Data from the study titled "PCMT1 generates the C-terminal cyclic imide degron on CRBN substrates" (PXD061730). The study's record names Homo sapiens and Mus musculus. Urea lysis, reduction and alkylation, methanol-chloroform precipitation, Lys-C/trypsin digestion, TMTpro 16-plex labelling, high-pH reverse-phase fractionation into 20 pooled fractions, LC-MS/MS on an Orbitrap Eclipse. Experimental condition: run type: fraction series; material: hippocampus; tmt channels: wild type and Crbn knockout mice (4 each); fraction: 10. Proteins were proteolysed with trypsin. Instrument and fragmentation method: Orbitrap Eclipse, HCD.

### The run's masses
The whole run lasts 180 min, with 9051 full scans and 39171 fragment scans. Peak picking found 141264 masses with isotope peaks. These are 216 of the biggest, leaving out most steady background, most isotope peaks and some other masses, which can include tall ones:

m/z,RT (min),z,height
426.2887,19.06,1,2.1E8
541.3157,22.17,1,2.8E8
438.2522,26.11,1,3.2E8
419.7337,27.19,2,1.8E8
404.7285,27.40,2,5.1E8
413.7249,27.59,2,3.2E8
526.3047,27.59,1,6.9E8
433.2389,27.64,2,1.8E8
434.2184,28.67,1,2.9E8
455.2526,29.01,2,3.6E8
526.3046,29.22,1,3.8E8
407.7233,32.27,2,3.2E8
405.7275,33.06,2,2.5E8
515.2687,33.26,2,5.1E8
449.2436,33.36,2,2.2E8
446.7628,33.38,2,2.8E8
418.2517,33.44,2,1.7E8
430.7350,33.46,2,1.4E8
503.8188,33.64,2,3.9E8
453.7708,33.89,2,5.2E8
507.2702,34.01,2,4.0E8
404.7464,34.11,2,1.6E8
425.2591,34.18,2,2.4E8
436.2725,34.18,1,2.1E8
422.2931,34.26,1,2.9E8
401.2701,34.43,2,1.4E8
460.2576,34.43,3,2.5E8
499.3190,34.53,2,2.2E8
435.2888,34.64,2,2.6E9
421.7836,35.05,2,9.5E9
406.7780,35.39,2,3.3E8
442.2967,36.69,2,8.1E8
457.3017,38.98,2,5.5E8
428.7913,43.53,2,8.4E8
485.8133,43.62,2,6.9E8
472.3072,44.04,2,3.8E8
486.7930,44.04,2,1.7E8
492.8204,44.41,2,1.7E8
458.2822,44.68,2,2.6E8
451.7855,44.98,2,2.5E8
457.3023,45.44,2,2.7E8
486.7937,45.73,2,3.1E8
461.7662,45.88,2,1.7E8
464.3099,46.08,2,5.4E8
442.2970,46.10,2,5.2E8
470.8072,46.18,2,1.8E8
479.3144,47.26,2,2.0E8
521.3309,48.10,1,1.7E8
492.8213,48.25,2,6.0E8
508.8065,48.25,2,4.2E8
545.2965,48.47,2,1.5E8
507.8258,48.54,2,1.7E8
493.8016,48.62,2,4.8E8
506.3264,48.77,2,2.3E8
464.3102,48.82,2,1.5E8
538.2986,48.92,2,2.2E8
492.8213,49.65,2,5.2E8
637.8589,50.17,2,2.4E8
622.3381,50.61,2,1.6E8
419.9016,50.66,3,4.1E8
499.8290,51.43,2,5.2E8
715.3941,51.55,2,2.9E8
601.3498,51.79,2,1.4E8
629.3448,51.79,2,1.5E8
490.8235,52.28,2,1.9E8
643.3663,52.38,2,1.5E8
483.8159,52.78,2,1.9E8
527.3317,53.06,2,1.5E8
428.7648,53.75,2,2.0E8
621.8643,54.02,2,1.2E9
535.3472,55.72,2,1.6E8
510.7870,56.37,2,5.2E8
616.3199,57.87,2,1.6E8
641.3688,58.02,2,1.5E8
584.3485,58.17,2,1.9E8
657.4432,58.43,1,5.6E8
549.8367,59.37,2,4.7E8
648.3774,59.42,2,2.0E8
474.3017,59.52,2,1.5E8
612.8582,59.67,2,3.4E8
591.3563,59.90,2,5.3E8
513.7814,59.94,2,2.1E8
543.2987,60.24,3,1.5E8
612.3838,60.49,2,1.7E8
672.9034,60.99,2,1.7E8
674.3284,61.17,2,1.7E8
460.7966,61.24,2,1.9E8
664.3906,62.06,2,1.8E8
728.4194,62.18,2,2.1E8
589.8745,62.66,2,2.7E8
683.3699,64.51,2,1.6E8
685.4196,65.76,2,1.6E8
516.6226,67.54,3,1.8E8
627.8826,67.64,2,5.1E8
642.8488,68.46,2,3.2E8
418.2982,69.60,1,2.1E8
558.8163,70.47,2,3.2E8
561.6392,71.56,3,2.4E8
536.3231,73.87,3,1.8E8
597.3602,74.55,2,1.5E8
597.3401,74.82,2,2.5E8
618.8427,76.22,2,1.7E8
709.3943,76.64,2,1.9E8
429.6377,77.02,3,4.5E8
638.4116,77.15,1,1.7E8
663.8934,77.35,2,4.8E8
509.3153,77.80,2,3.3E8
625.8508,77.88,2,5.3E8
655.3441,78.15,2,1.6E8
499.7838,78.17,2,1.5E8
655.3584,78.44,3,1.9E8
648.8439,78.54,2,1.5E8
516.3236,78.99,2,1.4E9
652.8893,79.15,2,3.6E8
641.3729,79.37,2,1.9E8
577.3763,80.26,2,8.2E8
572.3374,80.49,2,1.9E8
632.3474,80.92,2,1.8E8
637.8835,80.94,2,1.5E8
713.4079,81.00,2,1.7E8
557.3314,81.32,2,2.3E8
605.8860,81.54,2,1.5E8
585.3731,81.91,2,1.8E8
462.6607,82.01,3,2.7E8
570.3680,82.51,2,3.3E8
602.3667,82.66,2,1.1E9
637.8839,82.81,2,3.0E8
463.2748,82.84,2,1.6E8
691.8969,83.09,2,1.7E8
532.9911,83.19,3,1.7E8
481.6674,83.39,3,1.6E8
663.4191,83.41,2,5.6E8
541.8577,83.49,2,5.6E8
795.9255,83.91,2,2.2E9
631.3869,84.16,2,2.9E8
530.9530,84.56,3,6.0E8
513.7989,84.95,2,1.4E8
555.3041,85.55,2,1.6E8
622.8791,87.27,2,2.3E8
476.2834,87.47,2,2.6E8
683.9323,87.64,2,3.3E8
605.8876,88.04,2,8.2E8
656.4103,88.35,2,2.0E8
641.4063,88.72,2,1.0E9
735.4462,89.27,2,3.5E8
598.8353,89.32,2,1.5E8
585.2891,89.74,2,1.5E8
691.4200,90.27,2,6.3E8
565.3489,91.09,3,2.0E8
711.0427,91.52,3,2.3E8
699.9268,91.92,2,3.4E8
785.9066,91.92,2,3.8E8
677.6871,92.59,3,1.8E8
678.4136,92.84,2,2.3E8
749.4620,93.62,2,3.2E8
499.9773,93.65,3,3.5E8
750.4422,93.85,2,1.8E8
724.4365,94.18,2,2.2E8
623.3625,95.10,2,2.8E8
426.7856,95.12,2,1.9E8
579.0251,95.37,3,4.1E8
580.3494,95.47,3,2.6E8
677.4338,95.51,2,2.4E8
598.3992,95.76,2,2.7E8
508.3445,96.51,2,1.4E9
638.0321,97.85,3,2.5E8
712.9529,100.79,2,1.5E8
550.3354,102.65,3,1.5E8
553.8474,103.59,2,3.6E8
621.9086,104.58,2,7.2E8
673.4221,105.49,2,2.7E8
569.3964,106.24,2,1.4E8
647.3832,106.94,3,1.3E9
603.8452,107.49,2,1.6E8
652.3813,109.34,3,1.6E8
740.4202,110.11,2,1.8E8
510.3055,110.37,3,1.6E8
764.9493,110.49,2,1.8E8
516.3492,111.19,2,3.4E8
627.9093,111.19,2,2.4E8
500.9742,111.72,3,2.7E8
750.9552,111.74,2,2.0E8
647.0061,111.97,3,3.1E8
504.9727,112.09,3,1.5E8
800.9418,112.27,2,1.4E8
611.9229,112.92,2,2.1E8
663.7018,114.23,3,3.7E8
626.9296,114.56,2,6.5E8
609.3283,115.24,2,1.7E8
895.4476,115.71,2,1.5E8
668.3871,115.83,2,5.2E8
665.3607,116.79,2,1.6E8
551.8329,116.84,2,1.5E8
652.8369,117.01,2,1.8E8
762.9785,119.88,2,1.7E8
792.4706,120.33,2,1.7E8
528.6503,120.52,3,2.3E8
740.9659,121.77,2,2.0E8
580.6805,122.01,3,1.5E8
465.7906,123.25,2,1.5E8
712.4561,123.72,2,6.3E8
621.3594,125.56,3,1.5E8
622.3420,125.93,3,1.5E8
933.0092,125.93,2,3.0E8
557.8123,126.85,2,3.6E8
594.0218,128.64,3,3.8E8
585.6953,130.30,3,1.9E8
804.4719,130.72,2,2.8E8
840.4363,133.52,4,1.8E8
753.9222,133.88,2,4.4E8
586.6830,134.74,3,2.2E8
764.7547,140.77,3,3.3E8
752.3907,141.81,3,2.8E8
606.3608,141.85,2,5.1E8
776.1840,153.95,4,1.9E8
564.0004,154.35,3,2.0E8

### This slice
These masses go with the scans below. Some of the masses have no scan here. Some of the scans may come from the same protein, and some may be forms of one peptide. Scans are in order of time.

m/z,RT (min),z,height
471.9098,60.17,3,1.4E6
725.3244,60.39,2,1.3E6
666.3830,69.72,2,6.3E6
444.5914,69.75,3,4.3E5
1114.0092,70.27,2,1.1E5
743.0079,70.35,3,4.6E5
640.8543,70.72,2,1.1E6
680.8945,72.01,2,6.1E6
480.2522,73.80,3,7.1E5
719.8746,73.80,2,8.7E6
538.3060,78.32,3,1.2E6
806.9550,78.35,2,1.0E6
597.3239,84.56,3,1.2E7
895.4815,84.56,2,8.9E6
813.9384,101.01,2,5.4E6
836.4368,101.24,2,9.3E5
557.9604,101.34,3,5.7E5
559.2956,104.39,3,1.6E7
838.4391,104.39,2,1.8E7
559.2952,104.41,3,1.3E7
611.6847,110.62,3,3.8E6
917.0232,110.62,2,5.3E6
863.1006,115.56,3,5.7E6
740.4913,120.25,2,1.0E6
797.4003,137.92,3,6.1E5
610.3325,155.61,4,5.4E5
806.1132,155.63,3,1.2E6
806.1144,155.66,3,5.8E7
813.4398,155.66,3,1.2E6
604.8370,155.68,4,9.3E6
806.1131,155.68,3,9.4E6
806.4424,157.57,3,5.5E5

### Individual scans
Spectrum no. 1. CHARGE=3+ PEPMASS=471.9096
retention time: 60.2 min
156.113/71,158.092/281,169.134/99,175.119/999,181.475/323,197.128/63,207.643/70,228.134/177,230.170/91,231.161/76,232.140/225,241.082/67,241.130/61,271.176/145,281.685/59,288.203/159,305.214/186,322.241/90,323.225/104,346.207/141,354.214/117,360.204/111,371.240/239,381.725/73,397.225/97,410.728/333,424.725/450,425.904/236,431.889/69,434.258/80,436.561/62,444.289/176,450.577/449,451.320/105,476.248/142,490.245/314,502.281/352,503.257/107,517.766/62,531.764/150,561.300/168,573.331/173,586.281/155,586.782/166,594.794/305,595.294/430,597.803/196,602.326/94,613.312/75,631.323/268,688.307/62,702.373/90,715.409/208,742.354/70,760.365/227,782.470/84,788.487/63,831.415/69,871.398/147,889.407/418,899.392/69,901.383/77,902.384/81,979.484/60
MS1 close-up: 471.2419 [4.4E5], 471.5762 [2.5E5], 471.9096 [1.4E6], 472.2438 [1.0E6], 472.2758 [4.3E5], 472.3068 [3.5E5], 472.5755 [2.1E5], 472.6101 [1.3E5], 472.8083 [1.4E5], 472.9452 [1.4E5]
Proposed sequence: [+304.2071]-REEEMM[+15.9949]IR
Estimated confidence: fairly high
Other candidates: -
Protein: Splicing factor, proline- and glutamine-rich (Sfpq, Q8VIJ6)
Assignments: 158.092 -> y1-17, 175.119 -> y1, 231.161 -> b1^2, 271.176 -> y2-17, 288.203 -> y2, 305.214 -> cleaved tag, 360.204 -> b3^2, 371.240 -> y3-64, 424.725 -> b4^2, 450.577 -> precursor-64^3, 490.245 -> b5^2, 502.281 -> y4-64, 573.331 -> b2-17, 631.323 -> y5-64, 702.373 -> b3-17, 760.365 -> y6-64, 831.415 -> b4-17, 889.407 -> y7-64, 979.484 -> b5

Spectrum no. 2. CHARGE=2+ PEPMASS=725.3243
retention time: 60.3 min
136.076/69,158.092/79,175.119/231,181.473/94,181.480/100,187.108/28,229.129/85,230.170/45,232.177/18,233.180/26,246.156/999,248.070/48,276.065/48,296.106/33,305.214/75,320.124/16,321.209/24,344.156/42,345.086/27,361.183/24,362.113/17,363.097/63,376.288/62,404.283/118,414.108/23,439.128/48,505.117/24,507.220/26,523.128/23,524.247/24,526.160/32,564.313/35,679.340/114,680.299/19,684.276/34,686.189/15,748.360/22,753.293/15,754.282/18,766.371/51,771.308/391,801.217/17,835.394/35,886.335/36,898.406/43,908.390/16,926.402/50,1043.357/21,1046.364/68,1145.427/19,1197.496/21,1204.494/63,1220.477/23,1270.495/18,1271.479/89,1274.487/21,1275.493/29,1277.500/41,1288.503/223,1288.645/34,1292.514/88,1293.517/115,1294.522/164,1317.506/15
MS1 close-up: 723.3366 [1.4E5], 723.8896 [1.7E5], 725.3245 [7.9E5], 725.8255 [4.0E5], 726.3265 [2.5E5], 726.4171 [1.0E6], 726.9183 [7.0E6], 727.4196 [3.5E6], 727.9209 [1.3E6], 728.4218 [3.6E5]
Proposed sequence: [+304.2071]-VC[+57.0215]DSC[+57.0215]YDAR
Estimated confidence: high
Other candidates: -
Protein: Zinc finger FYVE domain-containing protein 1 (Zfyve1, Q810J8)
Assignments: 136.076 -> Y immonium, 158.092 -> y1-17, 175.119 -> y1, 229.129 -> y2-17, 246.156 -> y2, 248.070 -> internal SC[+57.0215], 276.065 -> internal C[+57.0215]D, 305.214 -> cleaved tag, 344.156 -> y3-17, 345.086 -> internal C[+57.0215]DS-18, 361.183 -> y3, 363.097 -> internal C[+57.0215]DS, 376.288 -> a1, 404.283 -> b1, 439.128 -> internal C[+57.0215]YD, 507.220 -> y4-17, 523.128 -> internal C[+57.0215]DSC[+57.0215], 524.247 -> y4, 526.160 -> internal DSC[+57.0215]Y, 564.313 -> b2, 679.340 -> b3, 684.276 -> y5, 748.360 -> b4-18, 753.293 -> y6-18, 754.282 -> y6-17, 766.371 -> b4, 771.308 -> y6, 886.335 -> y7, 898.406 -> a5, 908.390 -> b5-18, 926.402 -> b5, 1046.364 -> y8, 1204.494 -> b7

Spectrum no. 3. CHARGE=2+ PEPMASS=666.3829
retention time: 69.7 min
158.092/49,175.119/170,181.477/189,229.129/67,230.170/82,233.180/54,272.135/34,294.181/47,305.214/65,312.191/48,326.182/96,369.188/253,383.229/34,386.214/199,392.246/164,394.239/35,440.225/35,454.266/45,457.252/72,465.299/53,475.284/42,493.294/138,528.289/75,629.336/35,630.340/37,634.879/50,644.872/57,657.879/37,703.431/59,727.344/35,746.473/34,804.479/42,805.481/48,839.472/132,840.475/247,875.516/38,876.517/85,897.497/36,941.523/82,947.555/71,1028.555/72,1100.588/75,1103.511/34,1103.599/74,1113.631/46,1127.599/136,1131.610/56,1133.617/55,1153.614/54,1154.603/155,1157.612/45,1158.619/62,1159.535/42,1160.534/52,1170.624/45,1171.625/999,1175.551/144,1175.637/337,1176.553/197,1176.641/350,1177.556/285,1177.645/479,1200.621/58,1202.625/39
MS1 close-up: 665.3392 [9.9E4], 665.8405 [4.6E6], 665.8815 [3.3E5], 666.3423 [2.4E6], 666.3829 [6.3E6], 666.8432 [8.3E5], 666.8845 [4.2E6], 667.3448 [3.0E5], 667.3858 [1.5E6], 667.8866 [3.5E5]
Proposed sequence: [+304.2071]-STPLTAAPGGR
Estimated confidence: high
Other candidates: -
Protein: Vesicle transport through interaction with t-SNAREs homolog 1B (Vti1b, O88384)
Assignments: 158.092 -> y1-17, 175.119 -> y1, 229.129 -> y5^2, 272.135 -> y3-17, 294.181 -> internal TPL-18, 305.214 -> cleaved tag, 312.191 -> internal TPL, 369.188 -> y4-17, 383.229 -> internal PLTA, 386.214 -> y4, 392.246 -> b1, 440.225 -> y5-17, 454.266 -> internal PLTAA, 457.252 -> y5, 465.299 -> a2, 475.284 -> b2-18, 493.294 -> b2, 528.289 -> y6, 629.336 -> y7, 703.431 -> b4, 804.479 -> b5, 839.472 -> y9, 875.516 -> b6

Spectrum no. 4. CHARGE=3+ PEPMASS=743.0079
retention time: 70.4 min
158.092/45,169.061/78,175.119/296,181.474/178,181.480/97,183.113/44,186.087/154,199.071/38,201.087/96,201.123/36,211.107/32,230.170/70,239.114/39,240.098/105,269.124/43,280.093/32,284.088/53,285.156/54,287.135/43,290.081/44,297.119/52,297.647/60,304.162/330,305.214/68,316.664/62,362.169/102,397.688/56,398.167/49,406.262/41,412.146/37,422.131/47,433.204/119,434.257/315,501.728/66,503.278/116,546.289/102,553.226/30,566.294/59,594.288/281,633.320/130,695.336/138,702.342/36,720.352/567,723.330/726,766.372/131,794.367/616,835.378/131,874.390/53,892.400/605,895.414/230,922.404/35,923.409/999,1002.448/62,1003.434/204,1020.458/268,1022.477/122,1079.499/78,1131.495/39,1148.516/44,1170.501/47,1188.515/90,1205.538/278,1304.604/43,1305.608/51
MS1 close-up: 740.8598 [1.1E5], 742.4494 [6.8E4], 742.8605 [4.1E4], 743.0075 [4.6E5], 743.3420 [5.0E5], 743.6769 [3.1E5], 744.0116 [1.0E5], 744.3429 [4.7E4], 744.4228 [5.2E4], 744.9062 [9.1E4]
Proposed sequence: [+304.2071]-EC[+57.0215]EAEVGQQGDSSLEER
Estimated confidence: high
Other candidates: -
Protein: Dendrin (Ddn, Q80TS7)
Assignments: 158.092 -> y1-17, 175.119 -> y1, 183.113 -> internal SL-18, 186.087 -> internal GQ, 201.087 -> internal EA, 201.123 -> internal SL, 285.156 -> internal VGQ, 287.135 -> y2-17, 290.081 -> internal C[+57.0215]E, 304.162 -> y2, 305.214 -> cleaved tag, 406.262 -> a1, 433.204 -> y3, 434.257 -> b1, 501.728 -> y9-18^2, 546.289 -> y4, 566.294 -> a2, 594.288 -> b2, 633.320 -> y5, 695.336 -> a3, 702.342 -> y6-18, 720.352 -> y6, 723.330 -> b3, 766.372 -> a4, 794.367 -> b4, 835.378 -> y7, 874.390 -> y8-18, 892.400 -> y8, 895.414 -> a5, 923.409 -> b5, 1002.448 -> y9-18, 1003.434 -> y9-17, 1020.458 -> y9, 1022.477 -> b6, 1079.499 -> b7, 1131.495 -> y10-17, 1148.516 -> y10, 1188.515 -> y11-17, 1205.538 -> y11, 1304.604 -> y12, 1305.608 -> y12+i

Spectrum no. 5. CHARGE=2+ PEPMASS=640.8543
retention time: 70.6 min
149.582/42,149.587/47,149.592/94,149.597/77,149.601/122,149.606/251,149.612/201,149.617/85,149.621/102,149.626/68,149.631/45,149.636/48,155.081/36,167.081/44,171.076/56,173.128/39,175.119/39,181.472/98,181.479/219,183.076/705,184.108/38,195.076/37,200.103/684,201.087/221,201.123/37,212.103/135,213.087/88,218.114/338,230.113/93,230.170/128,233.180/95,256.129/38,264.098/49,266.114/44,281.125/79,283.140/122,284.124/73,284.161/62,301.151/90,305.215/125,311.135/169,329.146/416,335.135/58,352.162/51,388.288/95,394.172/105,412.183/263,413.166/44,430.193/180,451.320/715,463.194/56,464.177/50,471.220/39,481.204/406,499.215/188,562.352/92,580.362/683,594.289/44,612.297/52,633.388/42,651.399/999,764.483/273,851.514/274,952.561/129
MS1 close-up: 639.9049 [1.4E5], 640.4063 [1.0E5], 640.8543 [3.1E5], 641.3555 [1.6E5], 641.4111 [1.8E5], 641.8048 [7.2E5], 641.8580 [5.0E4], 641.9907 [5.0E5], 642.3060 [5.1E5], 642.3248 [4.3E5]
Proposed sequence: [+42.0106]-SAQTSLAEK[+304.2071]
Estimated confidence: high
Other candidates: -
Protein: Zinc finger FYVE domain-containing protein 1 (Zfyve1, Q810J8)
Assignments: 173.128 -> internal SL-28, 183.076 -> b2-18, 200.103 -> internal AQ, 201.087 -> b2, 201.123 -> internal SL, 212.103 -> internal QT-18, 230.113 -> internal QT, 301.151 -> a3, 305.215 -> cleaved tag, 311.135 -> b3-18, 329.146 -> b3, 412.183 -> b4-18, 413.166 -> b4-17, 430.193 -> b4, 451.320 -> y1, 499.215 -> b5-18, 562.352 -> y2-18, 580.362 -> y2, 612.297 -> b6-18, 633.388 -> y3-18, 651.399 -> y3, 764.483 -> y4, 851.514 -> y5, 952.561 -> y6

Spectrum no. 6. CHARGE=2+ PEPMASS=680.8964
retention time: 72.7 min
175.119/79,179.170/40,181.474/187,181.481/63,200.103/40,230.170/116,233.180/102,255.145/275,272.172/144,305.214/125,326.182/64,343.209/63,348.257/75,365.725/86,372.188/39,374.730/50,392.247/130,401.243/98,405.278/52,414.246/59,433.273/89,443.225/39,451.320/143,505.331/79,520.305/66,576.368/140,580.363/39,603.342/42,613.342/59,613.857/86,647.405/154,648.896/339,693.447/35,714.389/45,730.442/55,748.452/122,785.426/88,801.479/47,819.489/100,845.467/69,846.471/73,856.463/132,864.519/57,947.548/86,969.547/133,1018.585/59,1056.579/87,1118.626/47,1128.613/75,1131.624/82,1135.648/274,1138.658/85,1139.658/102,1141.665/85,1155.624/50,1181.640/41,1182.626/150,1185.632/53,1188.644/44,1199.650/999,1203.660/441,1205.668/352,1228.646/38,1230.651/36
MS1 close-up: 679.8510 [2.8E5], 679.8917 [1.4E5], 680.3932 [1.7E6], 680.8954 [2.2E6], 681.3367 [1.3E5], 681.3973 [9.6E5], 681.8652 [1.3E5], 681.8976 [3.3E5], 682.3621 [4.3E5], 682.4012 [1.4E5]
Proposed sequence: [+304.2071]-SLAATAQAAPR
Estimated confidence: high
Other candidates: -
Protein: KH domain-containing RNA-binding protein QKI (Qki, Q9QYS9)
Assignments: 175.119 -> y1, 255.145 -> y2-17, 272.172 -> y2, 305.214 -> cleaved tag, 326.182 -> y3-17, 343.209 -> y3, 372.188 -> internal ATAQ, 392.247 -> b1, 414.246 -> y4, 505.331 -> b2, 576.368 -> b3, 613.342 -> y6, 647.405 -> b4, 714.389 -> y7, 730.442 -> b5-18, 748.452 -> b5, 785.426 -> y8, 801.479 -> b6-18, 819.489 -> b6, 856.463 -> y9, 947.548 -> b7, 969.547 -> y10, 1018.585 -> b8

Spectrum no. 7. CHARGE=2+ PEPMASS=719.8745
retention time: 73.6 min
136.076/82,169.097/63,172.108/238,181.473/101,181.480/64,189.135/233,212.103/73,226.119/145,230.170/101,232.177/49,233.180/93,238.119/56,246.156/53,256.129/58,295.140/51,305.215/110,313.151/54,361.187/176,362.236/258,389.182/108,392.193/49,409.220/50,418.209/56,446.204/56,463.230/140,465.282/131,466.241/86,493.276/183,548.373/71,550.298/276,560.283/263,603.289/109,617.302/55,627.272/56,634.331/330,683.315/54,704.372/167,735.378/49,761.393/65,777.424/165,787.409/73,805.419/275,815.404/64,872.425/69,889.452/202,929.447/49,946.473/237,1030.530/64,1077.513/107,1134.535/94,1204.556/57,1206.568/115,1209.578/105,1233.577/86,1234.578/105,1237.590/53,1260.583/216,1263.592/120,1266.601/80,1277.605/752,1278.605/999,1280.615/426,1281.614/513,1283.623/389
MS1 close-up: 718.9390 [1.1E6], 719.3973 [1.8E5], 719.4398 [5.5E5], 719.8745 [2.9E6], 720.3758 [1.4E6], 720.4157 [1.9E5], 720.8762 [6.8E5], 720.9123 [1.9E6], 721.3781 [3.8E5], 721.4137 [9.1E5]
Proposed sequence: [+304.2071]-GMGPGTPAGYGR[+14.0157]
Estimated confidence: fairly high
Other candidates: -
Protein: Splicing factor, proline- and glutamine-rich (Sfpq, Q8VIJ6)
Assignments: 136.076 -> Y immonium, 172.108 -> y1-17, 189.135 -> y1, 212.103 -> internal GPG, 226.119 -> internal PAG, 238.119 -> internal PGT-18, 246.156 -> y2, 256.129 -> internal PGT, 305.215 -> cleaved tag, 313.151 -> internal GPGT, 362.236 -> b1, 389.182 -> internal PAGY, 392.193 -> y3-17, 409.220 -> y3, 446.204 -> internal PAGYG, 465.282 -> a2, 466.241 -> y4, 493.276 -> b2, 550.298 -> b3, 617.302 -> y6-17, 634.331 -> y6, 704.372 -> b5, 735.378 -> y7, 777.424 -> a6, 787.409 -> b6-18, 805.419 -> b6, 872.425 -> y9-17, 889.452 -> y9, 929.447 -> y10-17, 946.473 -> y10, 1030.530 -> b9, 1077.513 -> y11

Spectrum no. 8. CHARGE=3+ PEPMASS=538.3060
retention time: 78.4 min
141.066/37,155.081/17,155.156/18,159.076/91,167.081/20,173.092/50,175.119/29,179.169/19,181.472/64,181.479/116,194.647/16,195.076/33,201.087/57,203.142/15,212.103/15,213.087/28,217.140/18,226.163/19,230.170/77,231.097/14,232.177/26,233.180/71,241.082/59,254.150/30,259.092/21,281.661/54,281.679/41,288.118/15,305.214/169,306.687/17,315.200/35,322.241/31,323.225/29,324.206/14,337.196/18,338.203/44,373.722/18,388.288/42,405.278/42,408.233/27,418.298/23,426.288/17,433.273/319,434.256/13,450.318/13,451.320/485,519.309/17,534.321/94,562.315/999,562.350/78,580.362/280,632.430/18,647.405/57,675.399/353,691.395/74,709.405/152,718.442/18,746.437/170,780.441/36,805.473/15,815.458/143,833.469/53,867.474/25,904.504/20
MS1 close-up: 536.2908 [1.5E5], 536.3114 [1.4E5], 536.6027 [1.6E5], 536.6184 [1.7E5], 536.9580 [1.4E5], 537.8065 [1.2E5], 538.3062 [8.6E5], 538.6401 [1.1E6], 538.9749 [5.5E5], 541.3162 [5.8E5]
Proposed sequence: [+304.2071]-QELASAEEK[+304.2071]
Estimated confidence: high
Other candidates: -
Protein: Transmembrane and coiled-coil domain protein 3 (Tmcc3, Q8R310)
Assignments: 141.066 -> internal AS-18, 159.076 -> internal AS, 173.092 -> internal AE-28, 201.087 -> internal AE, 226.163 -> y1^2, 231.097 -> internal EE-28, 241.082 -> internal EE-18, 259.092 -> internal EE, 281.679 -> y2-18^2, 288.118 -> internal SAE, 305.214 -> cleaved tag, 405.278 -> a1, 433.273 -> b1, 451.320 -> y1, 534.321 -> a2, 562.315 -> b2, 562.350 -> y2-18, 580.362 -> y2, 647.405 -> a3, 675.399 -> b3, 691.395 -> y3-18, 709.405 -> y3, 718.442 -> a4, 746.437 -> b4, 780.441 -> y4, 805.473 -> a5, 815.458 -> b5-18, 833.469 -> b5, 867.474 -> y5, 904.504 -> b6

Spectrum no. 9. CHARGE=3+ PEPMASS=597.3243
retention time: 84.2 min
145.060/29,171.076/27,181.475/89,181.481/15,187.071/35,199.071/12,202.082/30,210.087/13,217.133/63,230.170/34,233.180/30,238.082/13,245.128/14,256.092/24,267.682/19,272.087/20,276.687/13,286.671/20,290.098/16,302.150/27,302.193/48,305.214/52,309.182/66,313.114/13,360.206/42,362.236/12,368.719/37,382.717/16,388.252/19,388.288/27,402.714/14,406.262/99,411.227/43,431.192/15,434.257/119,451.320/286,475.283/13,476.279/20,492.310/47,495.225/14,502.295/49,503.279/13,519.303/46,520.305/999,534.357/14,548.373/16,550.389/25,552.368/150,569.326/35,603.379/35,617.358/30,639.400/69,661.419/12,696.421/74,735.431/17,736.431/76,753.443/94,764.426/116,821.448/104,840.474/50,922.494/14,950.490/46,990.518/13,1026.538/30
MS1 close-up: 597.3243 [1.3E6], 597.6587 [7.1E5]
Proposed sequence: [+304.2071]-TNPFGESGGSTK[+304.2071]
Estimated confidence: high
Other candidates: -
Protein: DCC-interacting protein 13-alpha (Appl1, Q8K3H0)
Assignments: 145.060 -> internal SG, 187.071 -> internal GE, 202.082 -> internal SGG, 217.133 -> internal PF-28, 245.128 -> internal PF, 267.682 -> y2-18^2, 276.687 -> y2^2, 302.150 -> internal PFG, 305.214 -> cleaved tag, 406.262 -> b1, 431.192 -> internal PFGE, 451.320 -> y1, 492.310 -> a2, 502.295 -> b2-18, 503.279 -> b2-17, 520.305 -> b2, 534.357 -> y2-18, 552.368 -> y2, 617.358 -> b3, 639.400 -> y3, 696.421 -> y4, 735.431 -> y5-18, 736.431 -> a4, 753.443 -> y5, 764.426 -> b4, 821.448 -> b5, 840.474 -> y6, 922.494 -> a6, 950.490 -> b6, 1026.538 -> y8

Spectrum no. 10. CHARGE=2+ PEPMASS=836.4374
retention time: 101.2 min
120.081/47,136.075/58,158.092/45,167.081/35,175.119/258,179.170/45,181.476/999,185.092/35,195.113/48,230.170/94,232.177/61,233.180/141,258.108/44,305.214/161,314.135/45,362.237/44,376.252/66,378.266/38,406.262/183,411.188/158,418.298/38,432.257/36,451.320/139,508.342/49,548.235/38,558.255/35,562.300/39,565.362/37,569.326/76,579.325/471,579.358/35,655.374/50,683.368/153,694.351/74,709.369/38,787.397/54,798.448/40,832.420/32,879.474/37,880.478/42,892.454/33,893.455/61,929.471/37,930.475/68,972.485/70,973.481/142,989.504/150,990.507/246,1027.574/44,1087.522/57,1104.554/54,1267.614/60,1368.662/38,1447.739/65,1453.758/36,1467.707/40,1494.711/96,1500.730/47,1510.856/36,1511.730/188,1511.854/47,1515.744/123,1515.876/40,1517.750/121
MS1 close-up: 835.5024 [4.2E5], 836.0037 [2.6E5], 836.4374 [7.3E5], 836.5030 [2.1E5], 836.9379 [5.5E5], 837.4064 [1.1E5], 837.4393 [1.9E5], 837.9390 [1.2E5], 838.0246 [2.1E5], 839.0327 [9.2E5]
Proposed sequence: [+304.2071]-TYNPPTDFSGLR
Estimated confidence: high
Other candidates: -
Protein: Zinc finger FYVE domain-containing protein 1 (Zfyve1, Q810J8)
Assignments: 120.081 -> F immonium, 136.075 -> Y immonium, 158.092 -> y1-17, 175.119 -> y1, 305.214 -> cleaved tag, 314.135 -> internal PTD, 378.266 -> a1, 406.262 -> b1, 411.188 -> internal PPTD, 432.257 -> y4, 548.235 -> internal PTDFS, 558.255 -> internal PPTDF, 562.300 -> y5-17, 569.326 -> b2, 579.325 -> y5, 655.374 -> a3, 683.368 -> b3, 694.351 -> y6, 892.454 -> y8, 972.485 -> y9-17, 989.504 -> y9

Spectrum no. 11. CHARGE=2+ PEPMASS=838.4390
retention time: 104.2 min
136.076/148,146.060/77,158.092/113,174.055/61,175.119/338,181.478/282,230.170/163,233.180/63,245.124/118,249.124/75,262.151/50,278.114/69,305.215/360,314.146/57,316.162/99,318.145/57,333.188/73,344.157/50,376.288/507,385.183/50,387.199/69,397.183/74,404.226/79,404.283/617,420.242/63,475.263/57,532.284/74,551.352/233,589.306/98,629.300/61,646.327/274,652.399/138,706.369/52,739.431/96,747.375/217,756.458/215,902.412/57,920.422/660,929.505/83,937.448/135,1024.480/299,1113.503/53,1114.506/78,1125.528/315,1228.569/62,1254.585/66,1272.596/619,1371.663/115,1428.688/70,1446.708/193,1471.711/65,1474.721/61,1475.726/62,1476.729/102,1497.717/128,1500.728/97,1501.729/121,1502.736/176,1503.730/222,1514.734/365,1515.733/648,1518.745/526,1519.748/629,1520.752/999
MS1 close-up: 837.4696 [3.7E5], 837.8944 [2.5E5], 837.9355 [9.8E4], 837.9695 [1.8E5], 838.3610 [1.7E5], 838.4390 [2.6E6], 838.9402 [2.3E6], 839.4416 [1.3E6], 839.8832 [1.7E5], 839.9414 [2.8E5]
Proposed sequence: [+304.2071]-VFTSW[+3.9949]TGGGAAASR
Estimated confidence: fairly high
Other candidates: -
Protein: Protease 1 (P15636, Achromobacter lyticus), a common contaminant
Assignments: 158.092 -> y1-17, 175.119 -> y1, 245.124 -> y2-17, 249.124 -> internal FT, 262.151 -> y2, 278.114 -> internal SW[+3.9949], 305.215 -> cleaved tag, 316.162 -> y3-17, 333.188 -> y3, 376.288 -> a1, 387.199 -> y4-17, 404.226 -> y4, 404.283 -> b1, 475.263 -> y5, 532.284 -> y6, 551.352 -> b2, 589.306 -> y7, 629.300 -> y8-17, 646.327 -> y8, 652.399 -> b3, 739.431 -> b4, 747.375 -> y9, 920.422 -> y10-17, 929.505 -> b5, 937.448 -> y10, 1024.480 -> y11, 1125.528 -> y12, 1254.585 -> y13-18, 1272.596 -> y13

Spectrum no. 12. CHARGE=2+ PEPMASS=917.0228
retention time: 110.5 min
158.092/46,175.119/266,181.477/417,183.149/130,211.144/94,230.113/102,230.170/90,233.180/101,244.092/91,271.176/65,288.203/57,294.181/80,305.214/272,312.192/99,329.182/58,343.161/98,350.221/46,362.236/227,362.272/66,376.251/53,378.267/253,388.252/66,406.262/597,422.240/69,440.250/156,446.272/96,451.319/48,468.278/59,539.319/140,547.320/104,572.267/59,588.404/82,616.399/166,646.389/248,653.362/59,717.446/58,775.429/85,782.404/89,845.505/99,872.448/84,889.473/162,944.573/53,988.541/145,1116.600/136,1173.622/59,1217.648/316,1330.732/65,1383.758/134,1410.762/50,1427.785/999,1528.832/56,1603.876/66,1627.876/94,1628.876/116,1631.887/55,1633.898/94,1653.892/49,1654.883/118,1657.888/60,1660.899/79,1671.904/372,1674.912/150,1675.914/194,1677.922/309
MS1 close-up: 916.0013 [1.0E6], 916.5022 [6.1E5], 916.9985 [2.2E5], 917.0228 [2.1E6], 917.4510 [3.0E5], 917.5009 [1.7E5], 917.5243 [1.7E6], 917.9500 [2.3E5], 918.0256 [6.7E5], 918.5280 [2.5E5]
Proposed sequence: [+304.2071]-TPITQVNEVTGTLR
Estimated confidence: high
Other candidates: -
Protein: Large ribosomal subunit protein mL49 (Mrpl49, Q9CQ40)
Assignments: 158.092 -> y1-17, 175.119 -> y1, 183.149 -> internal PI-28, 211.144 -> internal PI, 230.113 -> internal TQ, 244.092 -> internal NE, 271.176 -> y2-17, 288.203 -> y2, 294.181 -> internal PIT-18, 305.214 -> cleaved tag, 312.192 -> internal PIT, 329.182 -> internal TQV, 343.161 -> internal VNE, 378.267 -> a1, 406.262 -> b1, 440.250 -> internal PITQ, 446.272 -> y4, 539.319 -> internal PITQV, 547.320 -> y5, 588.404 -> a3, 616.399 -> b3, 646.389 -> y6, 653.362 -> internal PITQVN, 717.446 -> b4, 775.429 -> y7, 845.505 -> b5, 872.448 -> y8-17, 889.473 -> y8, 944.573 -> b6, 988.541 -> y9, 1116.600 -> y10, 1217.648 -> y11, 1330.732 -> y12, 1410.762 -> y13-17, 1427.785 -> y13

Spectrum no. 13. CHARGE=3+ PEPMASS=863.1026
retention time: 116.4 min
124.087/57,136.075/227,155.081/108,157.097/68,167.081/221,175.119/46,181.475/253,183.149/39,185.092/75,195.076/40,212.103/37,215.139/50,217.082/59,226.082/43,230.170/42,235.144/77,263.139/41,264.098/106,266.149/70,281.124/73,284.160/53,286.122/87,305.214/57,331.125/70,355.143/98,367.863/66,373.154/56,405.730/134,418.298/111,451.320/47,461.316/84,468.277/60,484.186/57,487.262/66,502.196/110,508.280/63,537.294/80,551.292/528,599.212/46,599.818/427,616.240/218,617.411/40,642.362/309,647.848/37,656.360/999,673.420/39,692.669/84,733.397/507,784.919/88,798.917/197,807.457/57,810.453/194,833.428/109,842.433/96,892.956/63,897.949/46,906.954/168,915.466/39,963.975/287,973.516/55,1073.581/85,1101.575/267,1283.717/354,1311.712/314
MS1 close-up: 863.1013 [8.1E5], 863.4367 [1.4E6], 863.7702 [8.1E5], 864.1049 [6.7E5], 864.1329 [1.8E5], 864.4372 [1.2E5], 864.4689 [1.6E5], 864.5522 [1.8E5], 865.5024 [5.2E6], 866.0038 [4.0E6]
Proposed sequence: [+304.2071]-RPHDYQPLPGMSENPSVYVP
Estimated confidence: high
Other candidates: -
Protein: Splicing factor U2AF 65 kDa subunit (U2af2, P26369)
Assignments: 136.075 -> Y immonium, 155.081 -> internal PG, 157.097 -> internal PS-28, 167.081 -> internal PS-18, 185.092 -> internal PS, 212.103 -> internal NP, 215.139 -> y2, 217.082 -> internal SE, 235.144 -> internal VY-28, 263.139 -> internal VY, 266.149 -> internal PSV-18, 284.160 -> internal PSV, 286.122 -> internal PGM, 305.214 -> cleaved tag, 331.125 -> internal SEN, 373.154 -> internal PGMS, 405.730 -> b4^2, 461.316 -> b1, 487.262 -> b5^2, 502.196 -> internal PGMSE, 551.292 -> b6^2, 599.818 -> b7^2, 616.240 -> internal PGMSEN, 647.848 -> b8-17^2, 656.360 -> b8^2, 733.397 -> b10^2, 798.917 -> b11^2, 810.453 -> b4, 833.428 -> b12-18^2, 842.433 -> b12^2, 897.949 -> b13-18^2, 906.954 -> b13^2, 963.975 -> b14^2, 973.516 -> b5, 1073.581 -> a6, 1101.575 -> b6, 1283.717 -> a8, 1311.712 -> b8

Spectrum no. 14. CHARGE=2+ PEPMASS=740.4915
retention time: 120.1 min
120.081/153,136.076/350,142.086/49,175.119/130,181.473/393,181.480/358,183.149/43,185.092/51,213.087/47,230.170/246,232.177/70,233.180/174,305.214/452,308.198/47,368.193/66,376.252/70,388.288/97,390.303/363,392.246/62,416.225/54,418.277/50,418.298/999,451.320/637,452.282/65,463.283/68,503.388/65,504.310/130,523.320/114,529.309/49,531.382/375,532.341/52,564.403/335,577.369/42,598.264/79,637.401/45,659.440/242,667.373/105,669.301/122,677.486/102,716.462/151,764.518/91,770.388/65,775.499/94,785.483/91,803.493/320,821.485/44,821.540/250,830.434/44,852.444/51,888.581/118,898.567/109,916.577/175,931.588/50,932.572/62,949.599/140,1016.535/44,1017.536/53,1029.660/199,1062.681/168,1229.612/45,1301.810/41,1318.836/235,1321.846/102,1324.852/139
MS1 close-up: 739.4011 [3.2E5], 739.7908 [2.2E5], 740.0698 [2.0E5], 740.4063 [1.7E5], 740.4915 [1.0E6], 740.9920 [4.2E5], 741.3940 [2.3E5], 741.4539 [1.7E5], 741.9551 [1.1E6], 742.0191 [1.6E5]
Proposed sequence: [+304.2071]-LIQGSILK[+304.2071]
Estimated confidence: high
Other candidates: -
Protein: Proliferating cell nuclear antigen (Pcna, P17918)
Assignments: 305.214 -> cleaved tag, 390.303 -> a1, 418.298 -> b1, 451.320 -> y1, 503.388 -> a2, 531.382 -> b2, 564.403 -> y2, 659.440 -> b3, 677.486 -> y3, 716.462 -> b4, 764.518 -> y4, 775.499 -> a5, 785.483 -> b5-18, 803.493 -> b5, 821.540 -> y5, 888.581 -> a6, 898.567 -> b6-18, 916.577 -> b6, 931.588 -> y6-18, 932.572 -> y6-17, 949.599 -> y6, 1029.660 -> b7, 1062.681 -> y7

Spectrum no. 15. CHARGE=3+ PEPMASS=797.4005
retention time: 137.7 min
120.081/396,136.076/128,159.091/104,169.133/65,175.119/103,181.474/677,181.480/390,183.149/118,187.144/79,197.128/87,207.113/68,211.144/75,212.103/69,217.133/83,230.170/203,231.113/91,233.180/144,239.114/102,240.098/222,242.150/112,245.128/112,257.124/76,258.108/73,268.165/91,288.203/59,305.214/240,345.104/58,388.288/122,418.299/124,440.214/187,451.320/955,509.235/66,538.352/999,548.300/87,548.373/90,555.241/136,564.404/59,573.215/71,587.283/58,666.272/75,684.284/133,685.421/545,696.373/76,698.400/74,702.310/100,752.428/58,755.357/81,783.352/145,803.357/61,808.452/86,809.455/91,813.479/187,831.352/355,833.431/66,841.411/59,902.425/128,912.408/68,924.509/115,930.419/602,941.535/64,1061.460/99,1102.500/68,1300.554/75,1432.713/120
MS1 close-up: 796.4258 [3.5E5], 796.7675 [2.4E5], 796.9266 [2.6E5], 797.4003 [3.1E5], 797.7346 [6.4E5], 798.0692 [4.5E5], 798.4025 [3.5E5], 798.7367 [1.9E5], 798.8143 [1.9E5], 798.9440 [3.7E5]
Proposed sequence: FPLGGDDEVMSSTLQQFSK[+304.2071]
Estimated confidence: high
Other candidates: -
Protein: DCC-interacting protein 13-alpha (Appl1, Q8K3H0)
Assignments: 120.081 -> F immonium, 183.149 -> internal PL-28, 211.144 -> internal PL, 217.133 -> a2, 242.150 -> internal LQ, 245.128 -> b2, 257.124 -> internal QQ, 268.165 -> internal PLG, 305.214 -> cleaved tag, 345.104 -> internal GGDD, 440.214 -> internal PLGGD, 451.320 -> y1, 538.352 -> y2, 555.241 -> internal PLGGDD, 587.283 -> b6, 685.421 -> y3, 702.310 -> b7, 803.357 -> a8, 813.479 -> y4, 831.352 -> b8, 902.425 -> a9, 912.408 -> b9-18, 924.509 -> y5-17, 930.419 -> b9, 941.535 -> y5, 1061.460 -> b10

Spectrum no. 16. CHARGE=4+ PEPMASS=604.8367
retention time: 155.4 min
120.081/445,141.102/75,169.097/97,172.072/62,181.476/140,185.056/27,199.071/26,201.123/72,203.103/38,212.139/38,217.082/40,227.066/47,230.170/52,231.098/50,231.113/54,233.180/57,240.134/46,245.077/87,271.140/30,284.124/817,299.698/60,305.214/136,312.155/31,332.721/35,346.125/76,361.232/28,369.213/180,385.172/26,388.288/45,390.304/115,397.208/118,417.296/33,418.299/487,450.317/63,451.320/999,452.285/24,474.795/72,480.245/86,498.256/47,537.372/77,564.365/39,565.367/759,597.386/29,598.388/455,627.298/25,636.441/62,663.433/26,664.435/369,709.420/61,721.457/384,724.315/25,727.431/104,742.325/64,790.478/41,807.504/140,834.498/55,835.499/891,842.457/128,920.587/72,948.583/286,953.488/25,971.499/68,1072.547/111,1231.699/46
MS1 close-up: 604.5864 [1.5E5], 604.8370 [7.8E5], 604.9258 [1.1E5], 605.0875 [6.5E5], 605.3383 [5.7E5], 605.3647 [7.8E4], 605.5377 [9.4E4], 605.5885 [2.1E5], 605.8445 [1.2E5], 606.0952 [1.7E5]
Proposed sequence: [+304.2071]-LFVGNLPADITEDEFK[+304.2071]
Estimated confidence: high
Other candidates: -
Protein: Splicing factor, proline- and glutamine-rich (Sfpq, Q8VIJ6)
Assignments: 120.081 -> F immonium, 141.102 -> internal PA-28, 169.097 -> internal PA, 172.072 -> internal GN, 203.103 -> internal TE-28, 217.082 -> internal ED-28, 227.066 -> internal ED-18, 231.098 -> internal TE, 245.077 -> internal ED, 271.140 -> internal VGN, 284.124 -> internal PAD, 299.698 -> y2^2, 305.214 -> cleaved tag, 346.125 -> internal TED, 390.304 -> a1, 397.208 -> internal LPAD, 418.299 -> b1, 451.320 -> y1, 498.256 -> internal PADIT, 537.372 -> a2, 565.367 -> b2, 598.388 -> y2, 627.298 -> internal PADITE, 636.441 -> a3, 664.435 -> b3, 709.420 -> y3-18, 721.457 -> b4, 727.431 -> y3, 807.504 -> a5, 835.499 -> b5, 842.457 -> y4, 920.587 -> a6, 948.583 -> b6, 953.488 -> y5-18, 971.499 -> y5, 1072.547 -> y6, 1231.699 -> b9

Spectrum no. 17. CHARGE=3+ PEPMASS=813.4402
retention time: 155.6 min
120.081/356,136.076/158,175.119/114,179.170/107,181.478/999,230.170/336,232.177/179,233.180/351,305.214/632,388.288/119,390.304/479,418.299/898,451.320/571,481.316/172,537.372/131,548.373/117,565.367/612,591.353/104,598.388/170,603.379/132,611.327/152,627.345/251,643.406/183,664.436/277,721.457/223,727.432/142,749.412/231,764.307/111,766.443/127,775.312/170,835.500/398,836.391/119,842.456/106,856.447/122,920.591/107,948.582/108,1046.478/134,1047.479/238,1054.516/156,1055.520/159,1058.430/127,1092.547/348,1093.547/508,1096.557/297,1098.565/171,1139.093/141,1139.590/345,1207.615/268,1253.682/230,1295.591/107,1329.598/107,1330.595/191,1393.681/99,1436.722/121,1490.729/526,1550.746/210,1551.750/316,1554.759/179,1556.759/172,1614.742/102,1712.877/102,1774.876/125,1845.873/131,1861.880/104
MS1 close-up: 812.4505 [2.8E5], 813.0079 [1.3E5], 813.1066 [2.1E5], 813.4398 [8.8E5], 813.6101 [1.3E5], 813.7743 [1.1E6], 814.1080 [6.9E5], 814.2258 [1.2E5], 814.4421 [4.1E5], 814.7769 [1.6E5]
Compared with scan 16, this peptide measures about 21.98 Da heavier. The peaks in common include scan 16's b3, b4, b5, b6, y1, y2, y3 and y4. Moved by the same mass: that scan's b9 to 1253.682.
Proposed sequence: [+304.2071]-LFVGNLPADITEDEFK[+304.2071] and a sodium ion in place of a proton (+21.982 Da), position not fixed by the fragments
Estimated confidence: fairly high
Other candidates: -
Protein: Splicing factor, proline- and glutamine-rich (Sfpq, Q8VIJ6)
Assignments: 120.081 -> F immonium, 305.214 -> cleaved tag, 390.304 -> a1, 418.299 -> b1, 451.320 -> y1, 537.372 -> a2, 565.367 -> b2, 598.388 -> y2, 664.436 -> b3, 721.457 -> b4, 727.432 -> y3, 835.500 -> b5, 842.456 -> y4, 920.591 -> a6, 948.582 -> b6, 1055.520 -> y6-17, 1253.682 -> b9, 1393.681 -> y9, 1490.729 -> y10, 1774.876 -> y13

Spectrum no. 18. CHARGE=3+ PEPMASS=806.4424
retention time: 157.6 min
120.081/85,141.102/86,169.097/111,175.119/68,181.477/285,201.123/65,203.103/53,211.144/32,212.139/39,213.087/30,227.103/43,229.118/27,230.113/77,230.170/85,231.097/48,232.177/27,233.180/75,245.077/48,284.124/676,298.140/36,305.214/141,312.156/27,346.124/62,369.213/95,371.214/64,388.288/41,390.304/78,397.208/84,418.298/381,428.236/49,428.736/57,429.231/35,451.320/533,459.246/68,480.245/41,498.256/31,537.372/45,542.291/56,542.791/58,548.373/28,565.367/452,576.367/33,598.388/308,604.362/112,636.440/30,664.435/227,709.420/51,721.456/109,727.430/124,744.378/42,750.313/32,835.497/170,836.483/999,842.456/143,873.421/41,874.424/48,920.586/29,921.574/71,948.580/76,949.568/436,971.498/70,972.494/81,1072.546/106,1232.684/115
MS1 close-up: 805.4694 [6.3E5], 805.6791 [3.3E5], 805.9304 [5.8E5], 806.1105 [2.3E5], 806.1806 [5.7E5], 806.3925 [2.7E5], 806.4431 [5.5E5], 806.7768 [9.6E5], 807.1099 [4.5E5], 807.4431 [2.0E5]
Compared with scan 16, the neutral mass is about 0.99 Da heavier. Recurring here: scan 16's b3, b4, y1, y2, y3, y4, y5 and y6. Moved by the same mass: that scan's b5 to 836.483, b6 to 949.568, b9 to 1232.684.
Proposed sequence: [+304.2071]-LFVGN[+0.9840]LPADITEDEFK[+304.2071]
Estimated confidence: high
Other candidates: -
Protein: Splicing factor, proline- and glutamine-rich (Sfpq, Q8VIJ6)
Assignments: 120.081 -> F immonium, 141.102 -> internal PA-28, 169.097 -> internal PA, 201.123 -> internal N[+0.9840]L-28, 203.103 -> internal TE-28, 211.144 -> internal LP, 213.087 -> internal TE-18, 229.118 -> internal N[+0.9840]L, 231.097 -> internal TE, 245.077 -> internal ED, 284.124 -> internal PAD, 305.214 -> cleaved tag, 346.124 -> internal TED, 390.304 -> a1, 397.208 -> internal N[+0.9840]LPA, 418.298 -> b1, 451.320 -> y1, 498.256 -> internal PADIT, 537.372 -> a2, 565.367 -> b2, 598.388 -> y2, 636.440 -> a3, 664.435 -> b3, 709.420 -> y3-18, 721.456 -> b4, 727.430 -> y3, 836.483 -> b5, 842.456 -> y4, 921.574 -> a6, 949.568 -> b6, 971.498 -> y5, 972.494 -> y5+i, 1072.546 -> y6, 1232.684 -> b9

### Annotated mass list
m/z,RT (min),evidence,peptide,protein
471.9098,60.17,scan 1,[+304.2071]-REEEMM[+15.9949]IR,Sfpq
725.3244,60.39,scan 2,[+304.2071]-VC[+57.0215]DSC[+57.0215]YDAR,Zfyve1
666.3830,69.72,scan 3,[+304.2071]-STPLTAAPGGR,Vti1b
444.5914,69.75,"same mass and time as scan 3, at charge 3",[+304.2071]-STPLTAAPGGR,Vti1b
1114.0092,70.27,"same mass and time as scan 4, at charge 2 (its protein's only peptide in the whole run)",[+304.2071]-EC[+57.0215]EAEVGQQGDSSLEER,Ddn (rests on one peptide)
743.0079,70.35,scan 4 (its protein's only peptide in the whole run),[+304.2071]-EC[+57.0215]EAEVGQQGDSSLEER,Ddn (rests on one peptide)
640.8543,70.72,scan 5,[+42.0106]-SAQTSLAEK[+304.2071],Zfyve1
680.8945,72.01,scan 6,[+304.2071]-SLAATAQAAPR,Qki
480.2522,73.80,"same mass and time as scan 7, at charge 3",[+304.2071]-GMGPGTPAGYGR[+14.0157],Sfpq
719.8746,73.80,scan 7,[+304.2071]-GMGPGTPAGYGR[+14.0157],Sfpq
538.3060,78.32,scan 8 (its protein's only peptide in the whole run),[+304.2071]-QELASAEEK[+304.2071],Tmcc3 (rests on one peptide)
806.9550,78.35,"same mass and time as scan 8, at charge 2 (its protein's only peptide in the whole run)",[+304.2071]-QELASAEEK[+304.2071],Tmcc3 (rests on one peptide)
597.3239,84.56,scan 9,[+304.2071]-TNPFGESGGSTK[+304.2071],Appl1
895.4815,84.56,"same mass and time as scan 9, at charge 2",[+304.2071]-TNPFGESGGSTK[+304.2071],Appl1
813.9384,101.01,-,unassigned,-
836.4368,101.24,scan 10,[+304.2071]-TYNPPTDFSGLR,Zfyve1
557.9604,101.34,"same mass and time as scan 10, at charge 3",[+304.2071]-TYNPPTDFSGLR,Zfyve1
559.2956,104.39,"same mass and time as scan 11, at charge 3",[+304.2071]-VFTSW[+3.9949]TGGGAAASR,"Protease 1 (P15636) of Achromobacter lyticus, a contaminant"
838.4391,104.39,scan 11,[+304.2071]-VFTSW[+3.9949]TGGGAAASR,"Protease 1 (P15636) of Achromobacter lyticus, a contaminant"
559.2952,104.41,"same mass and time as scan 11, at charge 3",[+304.2071]-VFTSW[+3.9949]TGGGAAASR,"Protease 1 (P15636) of Achromobacter lyticus, a contaminant"
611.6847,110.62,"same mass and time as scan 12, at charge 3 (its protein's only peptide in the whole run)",[+304.2071]-TPITQVNEVTGTLR,Mrpl49 (rests on one peptide)
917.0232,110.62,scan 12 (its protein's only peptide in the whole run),[+304.2071]-TPITQVNEVTGTLR,Mrpl49 (rests on one peptide)
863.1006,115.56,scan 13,[+304.2071]-RPHDYQPLPGMSENPSVYVP,U2af2
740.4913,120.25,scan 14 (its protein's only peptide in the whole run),[+304.2071]-LIQGSILK[+304.2071],Pcna (rests on one peptide)
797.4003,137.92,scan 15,FPLGGDDEVMSSTLQQFSK[+304.2071],Appl1
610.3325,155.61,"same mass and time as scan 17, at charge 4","[+304.2071]-LFVGNLPADITEDEFK[+304.2071], carrying a sodium ion in place of a proton (+21.982 Da) at an undetermined site",Sfpq
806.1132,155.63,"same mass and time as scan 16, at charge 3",[+304.2071]-LFVGNLPADITEDEFK[+304.2071],Sfpq
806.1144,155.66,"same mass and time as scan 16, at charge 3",[+304.2071]-LFVGNLPADITEDEFK[+304.2071],Sfpq
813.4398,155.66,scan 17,"[+304.2071]-LFVGNLPADITEDEFK[+304.2071] and a sodium ion in place of a proton (+21.982 Da), position not fixed by the fragments",Sfpq
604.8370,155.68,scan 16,[+304.2071]-LFVGNLPADITEDEFK[+304.2071],Sfpq
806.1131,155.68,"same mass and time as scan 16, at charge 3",[+304.2071]-LFVGNLPADITEDEFK[+304.2071],Sfpq
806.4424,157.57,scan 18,[+304.2071]-LFVGN[+0.9840]LPADITEDEFK[+304.2071],Sfpq

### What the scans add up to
- Scans 1, 7, 16, 17 and 18: 3 peptides of Splicing factor, proline- and glutamine-rich (Sfpq, Q8VIJ6). These scans cover residues 291-306, 566-573 and 674-685 of its 699 residues.
- Scans 2, 5 and 10: 3 peptides of Zinc finger FYVE domain-containing protein 1 (Zfyve1, Q810J8). These scans cover residues 2-10, 364-375 and 650-658 of its 777 residues.
- Scans 9 and 15: 2 peptides of DCC-interacting protein 13-alpha (Appl1, Q8K3H0). These scans cover residues 73-91 and 478-489 of its 707 residues.